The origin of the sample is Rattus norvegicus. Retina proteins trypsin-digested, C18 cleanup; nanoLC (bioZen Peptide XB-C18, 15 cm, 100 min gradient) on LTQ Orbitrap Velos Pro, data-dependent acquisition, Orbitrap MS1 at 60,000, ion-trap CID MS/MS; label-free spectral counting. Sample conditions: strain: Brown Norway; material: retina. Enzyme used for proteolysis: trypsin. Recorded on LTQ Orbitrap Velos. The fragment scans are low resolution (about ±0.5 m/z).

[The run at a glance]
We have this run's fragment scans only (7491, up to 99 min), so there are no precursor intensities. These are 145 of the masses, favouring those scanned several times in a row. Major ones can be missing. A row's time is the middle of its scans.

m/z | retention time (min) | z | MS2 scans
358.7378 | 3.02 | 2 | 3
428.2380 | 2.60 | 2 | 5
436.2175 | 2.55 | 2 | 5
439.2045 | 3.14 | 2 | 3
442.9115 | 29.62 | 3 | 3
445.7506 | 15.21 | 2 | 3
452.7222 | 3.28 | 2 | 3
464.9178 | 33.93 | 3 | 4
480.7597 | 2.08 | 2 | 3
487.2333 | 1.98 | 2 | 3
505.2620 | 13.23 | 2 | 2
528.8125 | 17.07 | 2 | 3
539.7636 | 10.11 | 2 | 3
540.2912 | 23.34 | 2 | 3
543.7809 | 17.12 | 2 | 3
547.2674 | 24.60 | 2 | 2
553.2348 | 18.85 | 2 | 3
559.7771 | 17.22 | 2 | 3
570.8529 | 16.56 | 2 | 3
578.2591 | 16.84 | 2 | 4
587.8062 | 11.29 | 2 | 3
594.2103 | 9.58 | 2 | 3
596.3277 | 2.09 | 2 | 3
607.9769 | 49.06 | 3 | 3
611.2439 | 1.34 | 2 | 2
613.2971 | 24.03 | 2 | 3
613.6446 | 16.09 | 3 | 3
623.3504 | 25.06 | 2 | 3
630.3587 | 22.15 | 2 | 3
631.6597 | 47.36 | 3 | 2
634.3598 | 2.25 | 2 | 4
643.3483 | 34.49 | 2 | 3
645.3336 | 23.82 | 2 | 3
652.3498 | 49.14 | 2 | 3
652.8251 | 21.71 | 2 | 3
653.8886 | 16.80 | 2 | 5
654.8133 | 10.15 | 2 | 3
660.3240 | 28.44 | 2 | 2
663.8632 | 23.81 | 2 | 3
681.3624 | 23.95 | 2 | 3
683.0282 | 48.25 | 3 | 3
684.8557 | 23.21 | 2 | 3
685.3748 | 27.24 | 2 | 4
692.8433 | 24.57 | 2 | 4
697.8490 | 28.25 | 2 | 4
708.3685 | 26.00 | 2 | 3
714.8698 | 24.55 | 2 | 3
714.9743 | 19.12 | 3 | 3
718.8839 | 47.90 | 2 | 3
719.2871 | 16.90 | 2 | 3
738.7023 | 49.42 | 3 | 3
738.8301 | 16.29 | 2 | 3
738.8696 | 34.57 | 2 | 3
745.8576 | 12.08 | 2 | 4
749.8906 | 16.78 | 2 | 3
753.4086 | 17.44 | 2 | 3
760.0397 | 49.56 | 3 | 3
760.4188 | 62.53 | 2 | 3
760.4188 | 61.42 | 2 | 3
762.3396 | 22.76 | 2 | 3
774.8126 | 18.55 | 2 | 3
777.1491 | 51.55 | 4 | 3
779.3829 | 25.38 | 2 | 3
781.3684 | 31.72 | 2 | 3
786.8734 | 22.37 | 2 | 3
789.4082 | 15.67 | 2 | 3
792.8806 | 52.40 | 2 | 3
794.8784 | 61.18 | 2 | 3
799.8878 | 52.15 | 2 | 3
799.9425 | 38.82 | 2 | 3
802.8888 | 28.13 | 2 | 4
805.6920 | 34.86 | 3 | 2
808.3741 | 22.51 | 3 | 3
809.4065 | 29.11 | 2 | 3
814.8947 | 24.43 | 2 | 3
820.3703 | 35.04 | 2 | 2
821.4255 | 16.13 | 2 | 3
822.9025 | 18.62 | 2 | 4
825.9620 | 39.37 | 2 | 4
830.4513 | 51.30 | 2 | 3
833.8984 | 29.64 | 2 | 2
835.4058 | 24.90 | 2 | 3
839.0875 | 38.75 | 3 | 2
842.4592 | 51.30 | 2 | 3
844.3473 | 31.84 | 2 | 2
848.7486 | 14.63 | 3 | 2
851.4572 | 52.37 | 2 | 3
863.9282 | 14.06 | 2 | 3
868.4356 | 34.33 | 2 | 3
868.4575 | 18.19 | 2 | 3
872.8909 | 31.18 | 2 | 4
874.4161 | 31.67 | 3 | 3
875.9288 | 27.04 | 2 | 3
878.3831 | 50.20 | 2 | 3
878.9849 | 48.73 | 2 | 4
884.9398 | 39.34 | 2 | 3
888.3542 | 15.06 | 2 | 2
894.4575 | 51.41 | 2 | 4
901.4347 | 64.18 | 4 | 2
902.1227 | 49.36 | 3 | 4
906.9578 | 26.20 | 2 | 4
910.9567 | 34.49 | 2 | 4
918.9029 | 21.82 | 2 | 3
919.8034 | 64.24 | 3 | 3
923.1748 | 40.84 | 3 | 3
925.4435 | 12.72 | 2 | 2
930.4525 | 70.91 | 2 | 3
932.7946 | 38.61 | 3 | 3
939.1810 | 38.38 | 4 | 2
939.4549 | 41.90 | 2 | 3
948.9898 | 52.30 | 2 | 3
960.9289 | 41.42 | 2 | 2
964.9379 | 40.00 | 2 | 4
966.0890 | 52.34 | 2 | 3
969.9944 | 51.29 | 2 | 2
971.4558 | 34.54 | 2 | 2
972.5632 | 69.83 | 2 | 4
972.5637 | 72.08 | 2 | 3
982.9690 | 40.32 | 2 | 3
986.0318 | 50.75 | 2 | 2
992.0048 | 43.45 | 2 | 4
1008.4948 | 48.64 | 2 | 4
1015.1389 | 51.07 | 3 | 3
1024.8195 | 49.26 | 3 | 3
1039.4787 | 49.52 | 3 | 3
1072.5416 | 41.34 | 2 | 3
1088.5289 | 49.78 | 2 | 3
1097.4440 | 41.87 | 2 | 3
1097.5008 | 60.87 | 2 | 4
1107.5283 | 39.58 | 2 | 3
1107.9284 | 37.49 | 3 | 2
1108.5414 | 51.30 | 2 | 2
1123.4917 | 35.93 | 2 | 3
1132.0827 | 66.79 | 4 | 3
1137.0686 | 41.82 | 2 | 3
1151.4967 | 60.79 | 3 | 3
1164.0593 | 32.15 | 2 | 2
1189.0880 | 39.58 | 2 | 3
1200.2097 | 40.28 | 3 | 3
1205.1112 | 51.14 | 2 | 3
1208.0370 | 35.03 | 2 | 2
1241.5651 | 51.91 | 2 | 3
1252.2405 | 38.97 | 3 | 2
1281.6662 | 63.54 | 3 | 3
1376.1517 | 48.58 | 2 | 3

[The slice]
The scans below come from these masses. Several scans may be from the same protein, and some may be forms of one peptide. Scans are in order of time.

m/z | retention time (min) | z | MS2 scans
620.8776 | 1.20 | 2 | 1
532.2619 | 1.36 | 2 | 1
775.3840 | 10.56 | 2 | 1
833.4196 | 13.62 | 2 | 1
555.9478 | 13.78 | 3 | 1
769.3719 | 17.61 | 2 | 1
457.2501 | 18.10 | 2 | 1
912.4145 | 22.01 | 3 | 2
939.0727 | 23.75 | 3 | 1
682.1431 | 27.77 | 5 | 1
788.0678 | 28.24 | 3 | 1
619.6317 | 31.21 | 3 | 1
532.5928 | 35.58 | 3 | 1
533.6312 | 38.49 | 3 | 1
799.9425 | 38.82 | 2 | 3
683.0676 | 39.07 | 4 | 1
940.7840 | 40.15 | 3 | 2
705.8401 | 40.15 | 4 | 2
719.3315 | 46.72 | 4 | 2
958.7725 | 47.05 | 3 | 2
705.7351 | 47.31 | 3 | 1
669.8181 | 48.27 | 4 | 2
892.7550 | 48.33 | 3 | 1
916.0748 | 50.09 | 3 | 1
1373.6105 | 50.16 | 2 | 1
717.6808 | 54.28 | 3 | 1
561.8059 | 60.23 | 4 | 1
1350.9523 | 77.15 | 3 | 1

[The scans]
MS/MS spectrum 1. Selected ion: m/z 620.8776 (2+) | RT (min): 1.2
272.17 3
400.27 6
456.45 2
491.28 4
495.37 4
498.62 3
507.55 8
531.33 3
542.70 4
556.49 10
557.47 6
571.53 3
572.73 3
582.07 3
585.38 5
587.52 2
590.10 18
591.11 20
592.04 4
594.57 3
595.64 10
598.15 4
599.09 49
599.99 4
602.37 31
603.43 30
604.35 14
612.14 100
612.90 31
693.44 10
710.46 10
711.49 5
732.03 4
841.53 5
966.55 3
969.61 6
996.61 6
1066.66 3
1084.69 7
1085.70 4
Ions assigned: 272.17 [y2 +PR] | 400.27 [y3 +K] | 556.49 [y4 +R] | 710.46 [y6 +PG] | 507.55 [y9(2+) +TTT] | 531.33 [b5] | 841.53 [b8 +PGR] | 969.61 [b9 +K] | 1066.66 [b10 +P] | 693.44 [y6-NH3] | 996.61 [y9-NH3] | 612.14 [precursor-H2O(2+)] | 711.49 [y6 iso1]
What it could be:
1. KVTTTPGRKPR [very high]
From: High mobility group protein HMG-I/HMG-Y (Hmga1, Q8K585)

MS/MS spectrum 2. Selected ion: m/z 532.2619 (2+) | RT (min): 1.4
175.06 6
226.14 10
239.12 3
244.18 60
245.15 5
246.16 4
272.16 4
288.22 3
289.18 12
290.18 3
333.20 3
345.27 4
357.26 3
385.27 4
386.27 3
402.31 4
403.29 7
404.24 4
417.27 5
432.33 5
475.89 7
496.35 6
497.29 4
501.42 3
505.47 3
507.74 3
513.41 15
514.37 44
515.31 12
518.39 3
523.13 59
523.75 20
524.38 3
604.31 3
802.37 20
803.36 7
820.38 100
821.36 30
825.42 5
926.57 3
Ions assigned: 244.18 [y2 +PK] | 825.42 [y7] | 926.57 [y8 +T] | 239.12 [b2 +HT] | 604.31 [b5 +EHV] | 820.38 [b7 +TD] | 226.14 [y2-H2O] | 802.37 [b7-H2O] | 523.13 [precursor-H2O(2+)] | 803.36 [b7-H2O iso1] | 821.36 [b7 iso1]
What it could be:
1. HTEHVTDPK [very high]
From: Mitochondria-localized glutamic acid-rich protein (Mgarp, D4A4W7)

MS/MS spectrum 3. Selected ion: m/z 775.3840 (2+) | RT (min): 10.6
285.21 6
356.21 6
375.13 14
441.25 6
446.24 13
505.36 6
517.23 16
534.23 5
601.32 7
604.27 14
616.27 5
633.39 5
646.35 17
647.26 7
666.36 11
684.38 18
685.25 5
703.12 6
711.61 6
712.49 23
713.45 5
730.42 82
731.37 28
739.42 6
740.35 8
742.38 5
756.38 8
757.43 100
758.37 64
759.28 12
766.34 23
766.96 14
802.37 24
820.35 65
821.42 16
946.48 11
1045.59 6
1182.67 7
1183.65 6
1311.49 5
Relative to scan 2, the neutral mass is about 486.24 Da heavier. Shared peaks include scan 2's b5 and b7. Moved by the same mass: scan 2's y2 to 730.42 (y6 here).
Ions assigned: 633.39 [y5] | 730.42 [y6 +P] | 946.48 [y8 +TD] | 1182.67 [y10 +HV] | 604.27 [b5] | 820.35 [b7 +TD] | 616.27 [y5-NH3] | 712.49 [y6-H2O] | 802.37 [b7-H2O] | 766.34 [precursor-H2O(2+)] | 731.37 [y6 iso1] | 821.42 [b7 iso1] | 1183.65 [y10 iso1]
What it could be:
1. HTEHVTDPKEQTK [very high]
From: Mitochondria-localized glutamic acid-rich protein (Mgarp, D4A4W7)

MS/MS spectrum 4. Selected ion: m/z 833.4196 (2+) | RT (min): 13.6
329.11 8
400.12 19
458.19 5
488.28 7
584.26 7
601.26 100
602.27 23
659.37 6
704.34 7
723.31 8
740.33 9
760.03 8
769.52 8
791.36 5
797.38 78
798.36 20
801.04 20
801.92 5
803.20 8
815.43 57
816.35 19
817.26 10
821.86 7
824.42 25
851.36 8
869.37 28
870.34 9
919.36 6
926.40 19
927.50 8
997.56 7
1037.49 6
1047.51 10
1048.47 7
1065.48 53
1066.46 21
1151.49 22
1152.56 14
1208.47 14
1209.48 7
Ions assigned: 601.26 [y6] | 797.38 [y8 +PV] | 926.40 [y9 +E] | 997.56 [y10 +A] | 1151.49 [y12 +PG] | 1208.47 [y13 +G] | 769.52 [y18(2+)] | 458.19 [b6] | 740.33 [b10] | 869.37 [b11 +E] | 1065.48 [b13 +PV] | 723.31 [b10-NH3] | 851.36 [b11-H2O] | 1047.51 [b13-H2O] | 329.11 [a5] | 824.42 [precursor-H2O(2+)] | 602.27 [y6 iso1] | 798.36 [y8 iso1] | 870.34 [b11 iso1] | 927.50 [y9 iso1] | 1066.46 [b13 iso1] | 1152.56 [y12 iso1] | 1209.48 [y13 iso1]
What it could be:
1. KGGGGTGPGAEPVPGASNR [high]
From: Protein unc-119 homolog A (Unc119, Q62885)

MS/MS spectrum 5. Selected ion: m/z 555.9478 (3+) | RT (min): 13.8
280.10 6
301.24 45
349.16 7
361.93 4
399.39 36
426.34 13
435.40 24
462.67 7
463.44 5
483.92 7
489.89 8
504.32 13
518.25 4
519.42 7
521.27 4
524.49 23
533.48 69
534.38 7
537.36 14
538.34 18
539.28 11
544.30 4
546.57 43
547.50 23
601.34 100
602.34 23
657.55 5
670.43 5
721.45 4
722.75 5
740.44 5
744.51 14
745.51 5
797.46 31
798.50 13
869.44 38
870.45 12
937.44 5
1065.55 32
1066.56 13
The same neutral mass as scan 4, in a different charge state and at about the same time. Recurring here: scan 4's b10, b11, b13, y6 and y8.
Ions assigned: 504.32 [y5] | 601.34 [y6 +P] | 301.24 [y6(2+)] | 797.46 [y8 +PV] | 399.39 [y8(2+)] | 740.44 [b10] | 869.44 [b11 +E] | 435.40 [b11(2+)] | 483.92 [b12(2+) +P] | 1065.55 [b13 +V] | 533.48 [b13(2+)] | 426.34 [b11-H2O(2+)] | 524.49 [b13-H2O(2+)] | 602.34 [y6 iso1] | 798.50 [y8 iso1] | 870.45 [b11 iso1] | 1066.56 [b13 iso1]
What it could be:
1. KGGGGTGPGAEPVPGASNR [high]
From: Protein unc-119 homolog A (Unc119, Q62885)

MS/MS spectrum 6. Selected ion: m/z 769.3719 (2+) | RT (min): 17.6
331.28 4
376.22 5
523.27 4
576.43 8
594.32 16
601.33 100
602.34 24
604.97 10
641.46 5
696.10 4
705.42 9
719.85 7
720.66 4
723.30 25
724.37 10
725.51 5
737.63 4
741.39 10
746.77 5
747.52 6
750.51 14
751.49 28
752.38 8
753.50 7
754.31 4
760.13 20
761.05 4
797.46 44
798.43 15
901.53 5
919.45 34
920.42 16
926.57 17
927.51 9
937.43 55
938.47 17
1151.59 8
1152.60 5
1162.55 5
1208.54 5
Compared with scan 5, this peptide measures about 128.09 Da lighter. Shared peaks include that scan's y6 and y8. Shifted by that mass: scan 5's b11 to 741.39 (b10 here), b13 to 937.43 (b12 here), y5 to 376.22 (y3 here).
Ions assigned: 376.22 [y3 +SNR] | 601.33 [y6 +PGA] | 797.46 [y8 +PV] | 926.57 [y9 +E] | 1151.59 [y12 +PGA] | 576.43 [y12(2+)] | 1208.54 [y13 +G] | 604.97 [y13(2+)] | 741.39 [b10] | 937.43 [b12 +PV] | 1162.55 [b15 +PGA] | 523.27 [b8-H2O] | 594.32 [b9-H2O] | 723.30 [b10-H2O] | 919.45 [b12-H2O] | 602.34 [y6 iso1] | 724.37 [b10-H2O iso1] | 798.43 [y8 iso1] | 920.42 [b12-H2O iso1] | 927.51 [y9 iso1] | 938.47 [b12 iso1] | 1152.60 [y12 iso1]
What it could be:
1. GGGGTGPGAEPVPGASNR [high]
From: Protein unc-119 homolog A (Unc119, Q62885)

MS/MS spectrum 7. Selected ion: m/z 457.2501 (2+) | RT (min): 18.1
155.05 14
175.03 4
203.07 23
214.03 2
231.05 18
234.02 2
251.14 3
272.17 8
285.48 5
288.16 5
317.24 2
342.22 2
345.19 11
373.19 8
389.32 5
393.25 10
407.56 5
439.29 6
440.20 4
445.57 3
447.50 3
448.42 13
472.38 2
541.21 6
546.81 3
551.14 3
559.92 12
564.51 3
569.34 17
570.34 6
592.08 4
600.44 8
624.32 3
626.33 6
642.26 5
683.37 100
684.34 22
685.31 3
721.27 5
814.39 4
Ions assigned: 175.03 [y1 +R] | 272.17 [y2 +P] | 373.19 [y3 +T] | 472.38 [y4 +V] | 569.34 [y5 +P] | 626.33 [y6 +G] | 683.37 [y7 +G] | 814.39 [y8 +M] | 231.05 [b2 +VM] | 288.16 [b3 +G] | 345.19 [b4 +G] | 541.21 [b6 +PV] | 642.26 [b7 +T] | 624.32 [b7-H2O] | 721.27 [b8-H2O] | 203.07 [a2] | 448.42 [precursor-H2O(2+)] | 570.34 [y5 iso1] | 684.34 [y7 iso1]
What it could be:
1. VMGGPVTPR [very high]
From: Rhodopsin-sensitive cGMP 3',5'-cyclic phosphodiesterase subunit gamma (Pde6g, A6HLC9)

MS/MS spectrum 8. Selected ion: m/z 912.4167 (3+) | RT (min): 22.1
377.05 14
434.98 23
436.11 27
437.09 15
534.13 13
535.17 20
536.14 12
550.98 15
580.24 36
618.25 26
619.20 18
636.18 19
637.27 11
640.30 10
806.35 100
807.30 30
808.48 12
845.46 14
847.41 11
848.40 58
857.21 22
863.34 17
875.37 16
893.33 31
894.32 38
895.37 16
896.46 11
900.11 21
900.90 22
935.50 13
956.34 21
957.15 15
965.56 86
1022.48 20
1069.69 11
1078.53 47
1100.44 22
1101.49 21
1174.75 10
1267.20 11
Ions assigned: 580.24 [y6] | 806.35 [y8 +PE] | 935.50 [y9 +E] | 1022.48 [y10 +S] | 857.21 [b17(2+)] | 900.90 [b18(2+) +S] | 965.56 [b19(2+) +E] | 1078.53 [b21(2+) +PE] | 847.41 [y17-H2O(2+)] | 848.40 [b17-H2O(2+)] | 956.34 [b19-H2O(2+)] | 1069.69 [b21-H2O(2+)] | 807.30 [y8 iso1]
What it could be:
1. SVEPTREPGAEAESGSESEPEPGPGPR [low]
From: Protein unc-119 homolog A (Unc119, Q62885), if the peptide is right

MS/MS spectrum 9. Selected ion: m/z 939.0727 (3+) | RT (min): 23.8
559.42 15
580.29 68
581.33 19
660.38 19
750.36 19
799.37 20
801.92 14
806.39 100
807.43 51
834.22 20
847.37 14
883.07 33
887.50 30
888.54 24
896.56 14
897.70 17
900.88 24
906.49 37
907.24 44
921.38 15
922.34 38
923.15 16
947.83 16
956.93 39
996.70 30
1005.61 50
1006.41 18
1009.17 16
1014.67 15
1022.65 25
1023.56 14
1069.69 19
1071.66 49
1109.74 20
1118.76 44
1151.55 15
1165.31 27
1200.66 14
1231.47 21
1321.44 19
Ions assigned: 580.29 [y6] | 806.39 [y8 +PE] | 1022.65 [y10 +SE] | 1009.17 [y20(2+)] | 801.92 [y23(3+) +TRE] | 834.22 [y24(3+) +P] | 799.37 [b7] | 897.70 [b17(2+)] | 1005.61 [b19(2+) +SE] | 1118.76 [b21(2+) +PE] | 1321.44 [b26(2+)] | 847.37 [y17-H3PO4(2+)] | 887.50 [y17-H2O(2+)] | 883.07 [y18-H3PO4(2+)] | 1069.69 [b21-H3PO4(2+)] | 896.56 [y17(2+) or b8] | 1151.55 [y11 or y22(2+)] | 906.49 [precursor-H3PO4(3+)] | 581.33 [y6 iso1] | 807.43 [y8 iso1] | 1023.56 [y10 iso1]
What it could be:
1. SVEPTREPGAEAES[Phospho]GSESEPEPGPGPR [low]
2. SVEPTREPGAEAESGS[Phospho]ESEPEPGPGPR [very low]
3. S[Phospho]VEPTREPGAEAESGSESEPEPGPGPR [very low]
4. SVEPTREPGAEAESGSES[Phospho]EPEPGPGPR [very low]
Positional isomers that this scan does not fully resolve.
From: Protein unc-119 homolog A (Unc119, Q62885), if the peptide is right

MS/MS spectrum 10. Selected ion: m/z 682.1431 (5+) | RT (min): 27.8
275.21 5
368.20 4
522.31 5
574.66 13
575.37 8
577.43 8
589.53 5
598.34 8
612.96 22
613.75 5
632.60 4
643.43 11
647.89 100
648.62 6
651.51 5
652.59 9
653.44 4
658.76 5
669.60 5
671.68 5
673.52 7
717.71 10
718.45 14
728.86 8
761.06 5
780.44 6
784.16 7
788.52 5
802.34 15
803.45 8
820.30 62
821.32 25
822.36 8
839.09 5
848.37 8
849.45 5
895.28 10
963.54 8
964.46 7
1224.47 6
Ions assigned: 275.21 [y3 +AGK] | 1224.47 [y12] | 612.96 [y12(2+)] | 669.60 [y13(2+) +L] | 717.71 [y14(2+) +P] | 368.20 [b3 +HTE] | 820.30 [b7] | 802.34 [b7-H2O or b14(2+)] | 821.32 [b7 iso1]
What it could be:
1. HTEHVTDPKEQTKAELQPLPGETEHVAEAGK [high]
From: Mitochondria-localized glutamic acid-rich protein (Mgarp, D4A4W7)

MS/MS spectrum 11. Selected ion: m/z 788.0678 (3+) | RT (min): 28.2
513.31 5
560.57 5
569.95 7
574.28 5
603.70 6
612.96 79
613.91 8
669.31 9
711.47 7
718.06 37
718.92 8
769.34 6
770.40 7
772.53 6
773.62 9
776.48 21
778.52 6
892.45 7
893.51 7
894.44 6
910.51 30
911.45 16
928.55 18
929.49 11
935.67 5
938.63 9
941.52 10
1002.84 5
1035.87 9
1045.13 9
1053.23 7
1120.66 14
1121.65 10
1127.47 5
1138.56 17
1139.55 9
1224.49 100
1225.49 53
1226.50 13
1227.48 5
Compared with scan 10, this peptide measures about 1044.50 Da lighter. Recurring here: that scan's y12, y12(2+) and y14(2+).
Ions assigned: 574.28 [y6] | 941.52 [y9 +TEH] | 1127.47 [y11 +GE] | 1224.49 [y12 +P] | 612.96 [y12(2+)] | 718.06 [y14(2+) +PL] | 938.63 [y18(2+)] | 1002.84 [y19(2+) +K] | 1053.23 [y20(2+) +T] | 928.55 [b8] | 513.31 [b9(2+) +P] | 1138.56 [b10 +L] | 569.95 [b10(2+)] | 910.51 [b8-H2O] | 1120.66 [b10-H2O] | 935.67 [b17-H2O(2+)] | 669.31 [y13(2+) or b6-H2O] | 911.45 [b8-H2O iso1] | 929.49 [b8 iso1] | 1139.55 [b10 iso1] | 1225.49 [y12 iso1]
What it could be:
1. EQTKAELQPLPGETEHVAEAGK [high]
From: Mitochondria-localized glutamic acid-rich protein (Mgarp, D4A4W7)

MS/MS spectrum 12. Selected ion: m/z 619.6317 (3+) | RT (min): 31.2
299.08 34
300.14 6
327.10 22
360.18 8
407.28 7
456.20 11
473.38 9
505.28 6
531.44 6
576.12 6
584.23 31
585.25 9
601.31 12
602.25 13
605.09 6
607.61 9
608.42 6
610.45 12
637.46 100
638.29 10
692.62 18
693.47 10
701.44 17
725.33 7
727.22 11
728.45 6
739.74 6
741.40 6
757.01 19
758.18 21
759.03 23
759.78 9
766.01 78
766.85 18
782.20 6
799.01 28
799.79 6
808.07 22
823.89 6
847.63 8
Ions assigned: 531.44 [y9(2+)] | 637.46 [y11(2+) +PD] | 701.44 [y12(2+) +Q] | 766.01 [y13(2+) +E] | 847.63 [y14(2+) +Y] | 327.10 [b2 +YY] | 584.23 [b4 +EQ] | 757.01 [y13-H2O(2+)] | 299.08 [a2] | 456.20 [b3 or b7(2+)] | 585.25 [b4 iso1]
What it could be:
1. YYEQPDN[Deamidated]GVLNYPKR [moderate]
2. YYEQPDNGVLN[Deamidated]YPKR [very low]
Positional isomers that this scan does not fully resolve.
From: Sodium/potassium-transporting ATPase subunit beta-2 (Atp1b2, P13638)

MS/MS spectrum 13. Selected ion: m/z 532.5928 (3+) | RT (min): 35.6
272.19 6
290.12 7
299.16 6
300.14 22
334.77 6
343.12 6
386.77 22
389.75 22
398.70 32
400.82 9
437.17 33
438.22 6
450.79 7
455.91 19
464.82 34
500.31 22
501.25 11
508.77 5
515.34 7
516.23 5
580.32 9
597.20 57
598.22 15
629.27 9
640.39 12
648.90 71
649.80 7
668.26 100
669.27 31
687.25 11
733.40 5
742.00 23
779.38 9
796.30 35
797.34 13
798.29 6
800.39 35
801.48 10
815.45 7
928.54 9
Ions assigned: 290.12 [y2 +DR] | 437.17 [y3 +F] | 597.20 [y4 +C[Carbamidomethyl]] | 299.16 [y4(2+)] | 668.26 [y5 +A] | 334.77 [y5(2+)] | 796.30 [y6 +Q] | 398.70 [y6(2+)] | 648.90 [y11(2+)] | 742.00 [y12(2+) +W] | 300.14 [b2 +LW] | 687.25 [b6] | 800.39 [b7 +I] | 400.82 [b7(2+)] | 928.54 [b8 +Q] | 464.82 [b8(2+)] | 500.31 [b9(2+) +A] | 580.32 [b10(2+) +C[Carbamidomethyl]] | 389.75 [y6-H2O(2+)] | 515.34 [a4] | 438.22 [y3 iso1] | 598.22 [y4 iso1] | 669.27 [y5 iso1] | 797.34 [y6 iso1] | 801.48 [b7 iso1]
What it could be:
1. LWKDSGIQAC[Carbamidomethyl]FDR [very high]
From: G protein subunit alpha transducin 1 (Gnat1, D3ZSS5)

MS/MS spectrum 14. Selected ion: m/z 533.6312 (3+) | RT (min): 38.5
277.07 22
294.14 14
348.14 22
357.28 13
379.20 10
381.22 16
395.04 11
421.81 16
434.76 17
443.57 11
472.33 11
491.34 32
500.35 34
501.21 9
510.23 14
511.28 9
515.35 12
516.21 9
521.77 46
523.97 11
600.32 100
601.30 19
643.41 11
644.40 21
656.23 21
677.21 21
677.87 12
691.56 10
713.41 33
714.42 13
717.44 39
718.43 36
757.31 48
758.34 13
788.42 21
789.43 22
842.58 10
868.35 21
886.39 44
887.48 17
Ions assigned: 294.14 [y2 +FK] | 381.22 [y3 +S] | 656.23 [y5 +QF] | 757.31 [y6 +T] | 379.20 [y6(2+)] | 886.39 [y7 +E] | 443.57 [y7(2+)] | 500.35 [y8(2+) +I] | 600.32 [b6] | 713.41 [b7 +I] | 357.28 [b7(2+)] | 842.58 [b8 +E] | 421.81 [b8(2+)] | 472.33 [b9(2+) +T] | 277.07 [y2-NH3] | 510.23 [y4-H2O] | 868.35 [y7-H2O] | 491.34 [y8-H2O(2+)] | 644.40 [b12-H2O(2+)] | 601.30 [b6 iso1] | 714.42 [b7 iso1] | 758.34 [y6 iso1] | 887.48 [y7 iso1]
What it could be:
1. VKTTGIIETQFSFK [high]
From: G protein subunit alpha transducin 1 (Gnat1, D3ZSS5)

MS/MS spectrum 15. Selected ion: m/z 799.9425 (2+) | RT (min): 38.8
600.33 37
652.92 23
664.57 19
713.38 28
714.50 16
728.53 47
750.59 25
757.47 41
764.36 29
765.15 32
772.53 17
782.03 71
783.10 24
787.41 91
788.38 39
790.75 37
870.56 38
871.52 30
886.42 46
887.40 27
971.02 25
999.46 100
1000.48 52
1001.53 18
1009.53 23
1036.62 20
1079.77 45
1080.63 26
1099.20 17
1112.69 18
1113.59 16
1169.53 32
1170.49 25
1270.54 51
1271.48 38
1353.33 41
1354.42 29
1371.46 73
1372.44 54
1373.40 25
The same neutral mass as scan 14, at another charge and at about the same time. Shared peaks include scan 14's b6, b7, y6 and y7.
Ions assigned: 757.47 [y6] | 886.42 [y7 +E] | 999.46 [y8 +I] | 1112.69 [y9 +I] | 1169.53 [y10 +G] | 1270.54 [y11 +T] | 1371.46 [y12 +T] | 750.59 [y13(2+) +K] | 600.33 [b6] | 713.38 [b7 +I] | 790.75 [precursor-H2O(2+)] | 714.50 [b7 iso1] | 887.40 [y7 iso1] | 1000.48 [y8 iso1] | 1113.59 [y9 iso1] | 1170.49 [y10 iso1] | 1271.48 [y11 iso1] | 1372.44 [y12 iso1]
What it could be:
1. VKTTGIIETQFSFK [very high]
From: G protein subunit alpha transducin 1 (Gnat1, D3ZSS5)

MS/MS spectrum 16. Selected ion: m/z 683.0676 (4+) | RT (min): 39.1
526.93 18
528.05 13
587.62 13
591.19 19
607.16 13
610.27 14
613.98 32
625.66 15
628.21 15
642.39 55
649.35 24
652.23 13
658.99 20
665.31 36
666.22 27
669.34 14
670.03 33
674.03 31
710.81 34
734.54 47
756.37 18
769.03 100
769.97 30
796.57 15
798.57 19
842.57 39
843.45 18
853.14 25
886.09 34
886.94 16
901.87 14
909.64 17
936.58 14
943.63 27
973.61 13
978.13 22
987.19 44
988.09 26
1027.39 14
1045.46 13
Ions assigned: 613.98 [y10(2+)] | 769.03 [y12(2+) +YF] | 842.57 [y13(2+) +F] | 886.09 [y14(2+) +S] | 591.19 [y14(3+)] | 943.63 [y15(2+) +D] | 987.19 [y16(2+) +S] | 756.37 [b6] | 1045.46 [b9 +SDS] | 1027.39 [b9-H2O] | 669.34 [b11-H2O(2+)] | 610.27 [b5-H2O or y5-H2O] | 628.21 [b5 or y5]
What it could be:
1. HPYETQSDSFYFVDDRLVMHNK via the M+1 peak [high]
From: Protein unc-119 homolog A (Unc119, Q62885)

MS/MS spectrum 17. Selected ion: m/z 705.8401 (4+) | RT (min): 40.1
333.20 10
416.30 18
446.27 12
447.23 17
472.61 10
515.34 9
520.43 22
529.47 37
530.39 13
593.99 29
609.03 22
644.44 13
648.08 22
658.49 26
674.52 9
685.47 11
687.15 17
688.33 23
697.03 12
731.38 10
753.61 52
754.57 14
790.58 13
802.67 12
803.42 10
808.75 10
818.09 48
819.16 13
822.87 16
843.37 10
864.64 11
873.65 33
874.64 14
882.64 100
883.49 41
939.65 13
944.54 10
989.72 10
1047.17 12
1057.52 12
Ions assigned: 416.30 [y3 +IQR] | 529.47 [y4 +I] | 644.44 [y5 +D] | 731.38 [y6 +S] | 609.03 [y10(2+)] | 674.52 [y11(2+) +M] | 753.61 [y13(2+) +GT] | 818.09 [y14(2+) +E] | 882.64 [y15(2+) +E] | 989.72 [y17(2+) +TI] | 1047.17 [y18(2+) +D] | 843.37 [b7] | 944.54 [b8 +T] | 1057.52 [b9 +I] | 593.99 [b10(2+) +E] | 658.49 [b11(2+) +E] | 687.15 [b12(2+) +G] | 873.65 [y15-H2O(2+)] | 802.67 [b21(3+) or b14(2+)] | 530.39 [y4 iso1]
What it could be:
1. KLM[Oxidation]HMADTIEEGTMPKEMSDIIQR [low]
2. KLMHM[Oxidation]ADTIEEGTMPKEMSDIIQR [low]
Positional isomers that this scan does not fully resolve.
From: G protein subunit alpha transducin 1 (Gnat1, D3ZSS5)

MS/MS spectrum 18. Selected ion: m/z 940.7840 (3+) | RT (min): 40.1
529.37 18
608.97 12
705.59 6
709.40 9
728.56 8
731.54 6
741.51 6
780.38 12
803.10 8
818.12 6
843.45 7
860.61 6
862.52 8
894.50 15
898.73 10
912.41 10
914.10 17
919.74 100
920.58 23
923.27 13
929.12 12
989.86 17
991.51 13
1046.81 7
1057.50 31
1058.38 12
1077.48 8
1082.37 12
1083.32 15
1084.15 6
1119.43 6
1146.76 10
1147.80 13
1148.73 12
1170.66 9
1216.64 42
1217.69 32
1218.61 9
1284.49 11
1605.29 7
Ions assigned: 529.37 [y4] | 731.54 [y6 +SD] | 862.52 [y7 +M] | 991.51 [y8 +E] | 1119.43 [y9 +K] | 1216.64 [y10 +P] | 608.97 [y10(2+)] | 818.12 [y14(2+)] | 989.86 [y17(2+) +TIE] | 1046.81 [y18(2+) +D] | 1082.37 [y19(2+) +A] | 1147.80 [y20(2+) +M] | 860.61 [y22(3+) +M[Oxidation]H] | 843.45 [b7] | 1057.50 [b9 +TI] | 803.10 [b14(2+)] | 1146.76 [b20(2+)] | 1058.38 [b9 iso1] | 1217.69 [y10 iso1]
What it could be:
1. KLM[Oxidation]HMADTIEEGTMPKEMSDIIQR [high]
2. KLMHM[Oxidation]ADTIEEGTMPKEMSDIIQR [very low]
Positional isomers that this scan does not fully resolve.
From: G protein subunit alpha transducin 1 (Gnat1, D3ZSS5)

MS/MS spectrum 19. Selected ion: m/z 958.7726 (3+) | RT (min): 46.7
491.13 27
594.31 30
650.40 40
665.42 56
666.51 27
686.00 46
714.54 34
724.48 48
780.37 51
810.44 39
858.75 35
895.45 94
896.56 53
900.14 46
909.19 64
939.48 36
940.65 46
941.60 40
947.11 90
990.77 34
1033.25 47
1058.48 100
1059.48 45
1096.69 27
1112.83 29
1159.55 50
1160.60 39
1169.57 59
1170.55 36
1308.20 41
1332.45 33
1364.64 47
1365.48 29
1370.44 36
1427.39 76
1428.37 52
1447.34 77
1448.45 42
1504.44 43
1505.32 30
Ions assigned: 594.31 [y5] | 665.42 [y6 +A] | 780.37 [y7 +D] | 895.45 [y8 +D] | 1058.48 [y9 +Y] | 1159.55 [y10 +T] | 686.00 [y12(2+) +PN] | 714.54 [y13(2+) +G] | 1033.25 [y18(2+)] | 1112.83 [y19(2+) +C[Carbamidomethyl]] | 650.40 [b6] | 810.44 [b7 +C[Carbamidomethyl]] | 724.48 [b12(2+)] | 858.75 [b15(2+) +GPN] | 909.19 [b16(2+) +T] | 990.77 [b17(2+) +Y] | 1308.20 [b23(2+)] | 1364.64 [b24(2+) +I] | 939.48 [b8-H2O] | 1096.69 [b19-H2O(2+)] | 666.51 [y6 iso1] | 896.56 [y8 iso1] | 1059.48 [y9 iso1] | 1160.60 [y10 iso1]
What it could be:
1. KAHLSIC[Carbamidomethyl]FPDYDGPNTYDDAGNYIK [very high]
From: G protein subunit alpha transducin 1 (Gnat1, D3ZSS5)

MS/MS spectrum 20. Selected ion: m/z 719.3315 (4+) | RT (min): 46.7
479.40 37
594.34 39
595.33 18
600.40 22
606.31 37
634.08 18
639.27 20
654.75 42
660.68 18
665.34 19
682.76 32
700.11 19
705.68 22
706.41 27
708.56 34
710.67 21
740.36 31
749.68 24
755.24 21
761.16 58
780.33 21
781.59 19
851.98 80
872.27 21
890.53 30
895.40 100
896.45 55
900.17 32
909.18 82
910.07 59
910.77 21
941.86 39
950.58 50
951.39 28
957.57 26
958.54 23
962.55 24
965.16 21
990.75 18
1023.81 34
Same neutral mass as scan 19, in a different charge state and at about the same time. Recurring here: that scan's b16(2+), b17(2+), y5, y6, y7 and y8.
Ions assigned: 594.34 [y5] | 665.34 [y6 +A] | 780.33 [y7 +D] | 895.40 [y8 +D] | 957.57 [b8] | 479.40 [b8(2+)] | 909.18 [b16(2+)] | 990.75 [b17(2+) +Y] | 761.16 [b20(3+) +DDA] | 595.33 [y5 iso1] | 896.45 [y8 iso1]
What it could be:
1. KAHLSIC[Carbamidomethyl]FPDYDGPNTYDDAGNYIK [high]
From: G protein subunit alpha transducin 1 (Gnat1, D3ZSS5)

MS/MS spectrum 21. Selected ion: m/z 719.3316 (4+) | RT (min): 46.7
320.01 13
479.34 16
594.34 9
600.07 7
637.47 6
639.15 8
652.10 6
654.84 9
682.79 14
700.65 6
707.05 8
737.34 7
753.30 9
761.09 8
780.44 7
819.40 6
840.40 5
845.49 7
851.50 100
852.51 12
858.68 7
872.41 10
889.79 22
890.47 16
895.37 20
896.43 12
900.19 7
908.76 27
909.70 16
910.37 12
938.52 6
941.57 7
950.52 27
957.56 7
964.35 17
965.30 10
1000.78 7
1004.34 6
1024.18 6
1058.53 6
Same precursor as scan 20 and at about the same time. The peaks in common include scan 20's b8, b8(2+), b16(2+), b20(3+), y5, y7 and y8.
Ions assigned: 594.34 [y5] | 780.44 [y7 +DA] | 895.37 [y8 +D] | 1058.53 [y9 +Y] | 637.47 [y11(2+) +NT] | 957.56 [b8] | 479.34 [b8(2+)] | 753.30 [b13(2+)] | 858.68 [b15(2+) +PN] | 908.76 [b16(2+) +T] | 761.09 [b20(3+)] | 872.41 [b23(3+) +GNY] | 950.52 [y17-H2O(2+)] | 896.43 [y8 iso1]
What it could be:
1. KAHLSIC[Carbamidomethyl]FPDYDGPNTYDDAGNYIK [high]
From: G protein subunit alpha transducin 1 (Gnat1, D3ZSS5)

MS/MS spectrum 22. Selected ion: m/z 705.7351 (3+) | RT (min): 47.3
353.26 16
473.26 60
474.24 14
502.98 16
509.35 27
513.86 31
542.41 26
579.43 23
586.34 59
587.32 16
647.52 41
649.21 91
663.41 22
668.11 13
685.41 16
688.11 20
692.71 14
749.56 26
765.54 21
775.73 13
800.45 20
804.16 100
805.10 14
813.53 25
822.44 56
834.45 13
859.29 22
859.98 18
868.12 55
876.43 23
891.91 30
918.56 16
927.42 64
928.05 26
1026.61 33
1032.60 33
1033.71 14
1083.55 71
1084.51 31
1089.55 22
Ions assigned: 473.26 [y4] | 586.34 [y5 +L] | 685.41 [y6 +V] | 800.45 [y7 +D] | 1026.61 [y9 +PE] | 513.86 [y9(2+)] | 1083.55 [y10 +G] | 542.41 [y10(2+)] | 647.52 [y12(2+) +PI] | 775.73 [y14(2+) +KQ] | 804.16 [y15(2+) +G] | 868.12 [y16(2+) +Q] | 668.11 [y19(3+) +GPL] | 509.35 [b5] | 822.44 [b8 +GKQ] | 1032.60 [b10 +PI] | 1089.55 [b11 +G] | 765.54 [b15(2+)] | 353.26 [a4] | 474.24 [y4 iso1] | 587.32 [y5 iso1] | 1033.71 [b10 iso1] | 1084.51 [y10 iso1]
What it could be:
1. LGPLQGKQPIGPEDVLGLQR [very high]
From: Protein unc-119 homolog A (Unc119, Q62885)

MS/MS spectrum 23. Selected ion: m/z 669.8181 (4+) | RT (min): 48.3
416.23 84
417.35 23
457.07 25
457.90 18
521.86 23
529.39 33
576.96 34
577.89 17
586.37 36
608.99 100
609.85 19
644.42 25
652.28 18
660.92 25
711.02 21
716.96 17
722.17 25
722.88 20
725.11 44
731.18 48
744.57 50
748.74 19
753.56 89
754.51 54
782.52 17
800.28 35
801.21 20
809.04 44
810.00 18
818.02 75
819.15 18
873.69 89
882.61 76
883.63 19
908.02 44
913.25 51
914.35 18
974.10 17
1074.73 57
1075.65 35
Against scan 18, this peptide measures about 144.09 Da lighter. The peaks in common include scan 18's y4, y10(2+) and y14(2+). Shifted by that mass, divided by the ion's charge: that scan's b9 to 913.25 (b8 here), b20(2+) to 1074.73 (b19(2+) here).
Ions assigned: 416.23 [y3 +IQR] | 529.39 [y4 +I] | 644.42 [y5 +D] | 608.99 [y10(2+)] | 725.11 [y12(2+) +TM] | 753.56 [y13(2+) +G] | 818.02 [y14(2+) +E] | 882.61 [y15(2+) +E] | 800.28 [b7] | 913.25 [b8 +I] | 457.07 [b8(2+)] | 521.86 [b9(2+) +E] | 586.37 [b10(2+) +E] | 908.02 [b16(2+)] | 1074.73 [b19(2+) +MSD] | 731.18 [y6 or b13(2+)] | 417.35 [y3 iso1] | 801.21 [b7 iso1] | 914.35 [b8 iso1]
What it could be:
1. LMHMADTIEEGTMPKEMSDIIQR [very high]
From: G protein subunit alpha transducin 1 (Gnat1, D3ZSS5)

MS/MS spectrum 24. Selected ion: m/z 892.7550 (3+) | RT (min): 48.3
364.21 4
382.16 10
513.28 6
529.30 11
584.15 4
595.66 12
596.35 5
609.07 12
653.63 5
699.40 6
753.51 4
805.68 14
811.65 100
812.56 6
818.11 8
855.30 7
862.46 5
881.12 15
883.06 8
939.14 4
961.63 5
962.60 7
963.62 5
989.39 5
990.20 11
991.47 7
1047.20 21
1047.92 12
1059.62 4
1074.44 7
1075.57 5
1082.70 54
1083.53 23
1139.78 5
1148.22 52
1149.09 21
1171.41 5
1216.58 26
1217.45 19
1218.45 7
The same neutral mass as scan 23, in a different charge state and at about the same time. Shared peaks include that scan's b19(2+), y4, y10(2+), y13(2+) and y14(2+).
Ions assigned: 529.30 [y4] | 862.46 [y7 +MSD] | 991.47 [y8 +E] | 1216.58 [y10 +PK] | 609.07 [y10(2+)] | 753.51 [y13(2+) +GTM] | 818.11 [y14(2+) +E] | 939.14 [y16(2+) +IE] | 989.39 [y17(2+) +T] | 1047.20 [y18(2+) +D] | 1082.70 [y19(2+) +A] | 1148.22 [y20(2+) +M] | 811.65 [y21(3+) +H] | 382.16 [b3 +LMH] | 513.28 [b4 +M] | 584.15 [b5 +A] | 699.40 [b6 +D] | 1171.41 [b10] | 1074.44 [b19(2+)] | 364.21 [b3-H2O] | 805.68 [y21-H2O(3+) or y21-NH3(3+)] | 1217.45 [y10 iso1]
What it could be:
1. LMHMADTIEEGTMPKEMSDIIQR [very high]
From: G protein subunit alpha transducin 1 (Gnat1, D3ZSS5)

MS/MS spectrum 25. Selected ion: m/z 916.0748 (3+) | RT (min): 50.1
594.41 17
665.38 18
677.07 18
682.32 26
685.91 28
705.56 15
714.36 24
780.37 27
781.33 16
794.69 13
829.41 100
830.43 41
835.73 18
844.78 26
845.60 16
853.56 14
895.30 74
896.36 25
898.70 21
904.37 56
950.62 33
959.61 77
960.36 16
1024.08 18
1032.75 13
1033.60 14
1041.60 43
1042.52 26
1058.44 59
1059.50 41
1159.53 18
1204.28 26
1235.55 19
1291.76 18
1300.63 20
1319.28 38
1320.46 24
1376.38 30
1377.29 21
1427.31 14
Against scan 19, this peptide measures about 128.09 Da lighter. Shared peaks include scan 19's y5, y6, y7, y8, y9, y10, y12(2+) and y13(2+). Moved by the same mass, divided by the ion's charge: that scan's b7 to 682.32 (b6 here), b15(2+) to 794.69 (b14(2+) here), b24(2+) to 1300.63 (b23(2+) here).
Ions assigned: 594.41 [y5] | 665.38 [y6 +A] | 780.37 [y7 +D] | 895.30 [y8 +D] | 1058.44 [y9 +Y] | 1159.53 [y10 +T] | 685.91 [y12(2+) +PN] | 714.36 [y13(2+) +G] | 853.56 [y15(2+) +YD] | 959.61 [y17(2+) +PD] | 682.32 [b6] | 829.41 [b7 +F] | 1376.38 [b12] | 794.69 [b14(2+) +PN] | 1300.63 [b23(2+)] | 1024.08 [y18-H2O(2+)] | 1291.76 [b23-H2O(2+)] | 1041.60 [b18(2+) or b9] | 781.33 [y7 iso1] | 830.43 [b7 iso1] | 896.36 [y8 iso1] | 1059.50 [y9 iso1] | 1377.29 [b12 iso1]
What it could be:
1. AHLSIC[Carbamidomethyl]FPDYDGPNTYDDAGNYIK [very high]
From: G protein subunit alpha transducin 1 (Gnat1, D3ZSS5)

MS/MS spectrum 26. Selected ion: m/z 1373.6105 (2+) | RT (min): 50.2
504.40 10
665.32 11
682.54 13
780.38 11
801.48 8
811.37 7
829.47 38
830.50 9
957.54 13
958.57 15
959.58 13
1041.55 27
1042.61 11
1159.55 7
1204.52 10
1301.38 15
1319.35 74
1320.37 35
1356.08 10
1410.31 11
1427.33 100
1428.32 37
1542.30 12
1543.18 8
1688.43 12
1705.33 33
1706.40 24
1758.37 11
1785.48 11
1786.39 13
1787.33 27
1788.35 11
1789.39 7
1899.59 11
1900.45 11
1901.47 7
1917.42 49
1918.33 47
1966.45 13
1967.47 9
Same neutral mass as scan 25, at another charge and at about the same time. The peaks in common include scan 25's b7, y6, y7 and y10.
Ions assigned: 665.32 [y6] | 780.38 [y7 +D] | 1159.55 [y10 +TYD] | 1427.33 [y13 +GPN] | 1542.30 [y14 +D] | 1705.33 [y15 +Y] | 1917.42 [y17 +PD] | 829.47 [b7] | 1204.52 [b10 +PDY] | 1319.35 [b11 +D] | 1688.43 [b15] | 1966.45 [b17 +YD] | 1410.31 [y13-NH3] | 1899.59 [y17-H2O] | 811.37 [b7-H2O] | 1301.38 [b11-H2O] | 830.50 [b7 iso1] | 1320.37 [b11 iso1] | 1428.32 [y13 iso1] | 1543.18 [y14 iso1] | 1706.40 [y15 iso1] | 1900.45 [y17-H2O iso1] | 1918.33 [y17 iso1] | 1967.47 [b17 iso1]
What it could be:
1. AHLSIC[Carbamidomethyl]FPDYDGPNTYDDAGNYIK [high]
From: G protein subunit alpha transducin 1 (Gnat1, D3ZSS5)

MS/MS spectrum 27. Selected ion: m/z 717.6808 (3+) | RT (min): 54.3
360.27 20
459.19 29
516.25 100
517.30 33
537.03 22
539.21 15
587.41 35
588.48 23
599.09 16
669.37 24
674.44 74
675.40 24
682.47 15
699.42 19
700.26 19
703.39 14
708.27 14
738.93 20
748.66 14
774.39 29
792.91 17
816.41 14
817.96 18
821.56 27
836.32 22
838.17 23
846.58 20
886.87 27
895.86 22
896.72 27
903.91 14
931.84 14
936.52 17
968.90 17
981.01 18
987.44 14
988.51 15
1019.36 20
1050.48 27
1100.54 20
Ions assigned: -
What it could be: not identified

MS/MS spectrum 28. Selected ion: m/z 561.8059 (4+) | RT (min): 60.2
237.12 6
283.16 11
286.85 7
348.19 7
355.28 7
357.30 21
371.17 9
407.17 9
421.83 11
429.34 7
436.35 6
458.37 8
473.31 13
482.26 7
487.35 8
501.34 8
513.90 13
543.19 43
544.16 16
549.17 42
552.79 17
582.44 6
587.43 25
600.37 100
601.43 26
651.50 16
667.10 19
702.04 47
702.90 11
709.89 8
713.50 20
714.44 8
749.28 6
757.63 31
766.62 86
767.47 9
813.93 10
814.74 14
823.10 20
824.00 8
Against scan 14, this peptide measures about 645.32 Da heavier. The peaks in common include that scan's b6, b7, b7(2+) and b8(2+). Moved by the same mass, divided by the ion's charge: scan 14's y6(2+) to 702.04 (y11(2+) here), y7(2+) to 766.62 (y12(2+) here), y8(2+) to 823.10 (y13(2+) here).
Ions assigned: 436.35 [y3 +NFR] | 549.17 [y4 +L] | 513.90 [y8(2+)] | 587.43 [y9(2+) +F] | 651.50 [y10(2+) +Q] | 702.04 [y11(2+) +T] | 766.62 [y12(2+) +E] | 823.10 [y13(2+) +I] | 487.35 [b5] | 600.37 [b6 +I] | 713.50 [b7 +I] | 357.30 [b7(2+)] | 421.83 [b8(2+) +E] | 582.44 [b6-H2O] | 601.43 [b6 iso1] | 714.44 [b7 iso1]
What it could be:
1. VKTTGIIETQFSFKDLNFR [very high]
From: G protein subunit alpha transducin 1 (Gnat1, D3ZSS5)

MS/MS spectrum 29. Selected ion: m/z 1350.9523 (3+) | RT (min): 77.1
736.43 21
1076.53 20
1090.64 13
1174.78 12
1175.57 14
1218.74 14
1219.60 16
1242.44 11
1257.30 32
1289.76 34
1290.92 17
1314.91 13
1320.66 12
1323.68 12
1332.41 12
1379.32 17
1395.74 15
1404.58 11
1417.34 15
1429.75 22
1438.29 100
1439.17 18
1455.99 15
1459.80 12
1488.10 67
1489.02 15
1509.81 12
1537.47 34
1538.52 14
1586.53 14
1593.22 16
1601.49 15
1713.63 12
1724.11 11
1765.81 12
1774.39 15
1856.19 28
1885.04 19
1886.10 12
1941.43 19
Ions assigned: -
What it could be: no confident match

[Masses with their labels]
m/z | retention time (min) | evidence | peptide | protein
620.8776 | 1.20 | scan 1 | KVTTTPGRKPR | Hmga1
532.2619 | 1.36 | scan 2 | HTEHVTDPK | Mgarp
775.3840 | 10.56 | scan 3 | HTEHVTDPKEQTK | Mgarp
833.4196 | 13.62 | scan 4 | KGGGGTGPGAEPVPGASNR | Unc119
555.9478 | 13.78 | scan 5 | KGGGGTGPGAEPVPGASNR | Unc119
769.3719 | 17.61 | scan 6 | GGGGTGPGAEPVPGASNR | Unc119
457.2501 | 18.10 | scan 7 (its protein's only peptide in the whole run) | VMGGPVTPR | Pde6g (rests on one peptide)
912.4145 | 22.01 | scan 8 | SVEPTREPGAEAESGSESEPEPGPGPR (uncertain) | Unc119, if the peptide is right
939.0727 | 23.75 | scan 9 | SVEPTREPGAEAES[Phospho]GSESEPEPGPGPR (only a guess) | Unc119, if the peptide is right
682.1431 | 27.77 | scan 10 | HTEHVTDPKEQTKAELQPLPGETEHVAEAGK | Mgarp
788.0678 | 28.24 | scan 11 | EQTKAELQPLPGETEHVAEAGK | Mgarp
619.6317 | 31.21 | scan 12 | YYEQPDN[Deamidated]GVLNYPKR (site uncertain) | Atp1b2
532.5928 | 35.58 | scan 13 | LWKDSGIQAC[Carbamidomethyl]FDR | Gnat1
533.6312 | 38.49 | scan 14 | VKTTGIIETQFSFK | Gnat1
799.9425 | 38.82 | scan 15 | VKTTGIIETQFSFK | Gnat1
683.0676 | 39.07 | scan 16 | HPYETQSDSFYFVDDRLVMHNK via the M+1 peak | Unc119
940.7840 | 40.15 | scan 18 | KLM[Oxidation]HMADTIEEGTMPKEMSDIIQR (site uncertain) | Gnat1
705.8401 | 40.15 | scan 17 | KLM[Oxidation]HMADTIEEGTMPKEMSDIIQR (site uncertain) | Gnat1
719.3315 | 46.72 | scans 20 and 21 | KAHLSIC[Carbamidomethyl]FPDYDGPNTYDDAGNYIK | Gnat1
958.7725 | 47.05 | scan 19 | KAHLSIC[Carbamidomethyl]FPDYDGPNTYDDAGNYIK | Gnat1
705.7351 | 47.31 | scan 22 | LGPLQGKQPIGPEDVLGLQR | Unc119
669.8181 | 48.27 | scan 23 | LMHMADTIEEGTMPKEMSDIIQR | Gnat1
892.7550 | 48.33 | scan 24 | LMHMADTIEEGTMPKEMSDIIQR | Gnat1
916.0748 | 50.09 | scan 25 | AHLSIC[Carbamidomethyl]FPDYDGPNTYDDAGNYIK | Gnat1
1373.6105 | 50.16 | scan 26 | AHLSIC[Carbamidomethyl]FPDYDGPNTYDDAGNYIK | Gnat1
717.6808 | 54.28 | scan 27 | unlabelled | -
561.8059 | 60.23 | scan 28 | VKTTGIIETQFSFKDLNFR | Gnat1
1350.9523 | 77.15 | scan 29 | unlabelled | -

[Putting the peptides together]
- Scans 2, 3, 10 and 11: 4 peptides of Mitochondria-localized glutamic acid-rich protein (Mgarp, D4A4W7). These scans cover residues 87-117 of its 291 residues.
- Scans 4, 5, 6, 16 and 22: 4 peptides of Protein unc-119 homolog A (Unc119, Q62885). These scans cover residues 5-23, 51-70 and 210-231 of its 240 residues. Scans 8 and 9 may belong here too.
- Scans 13, 14, 15, 17, 18, 19, 20, 21, 23, 24, 25, 26 and 28: 7 peptides of G protein subunit alpha transducin 1 (Gnat1, D3ZSS5). These scans cover residues 102-138, 175-193 and 276-300 of its 350 residues.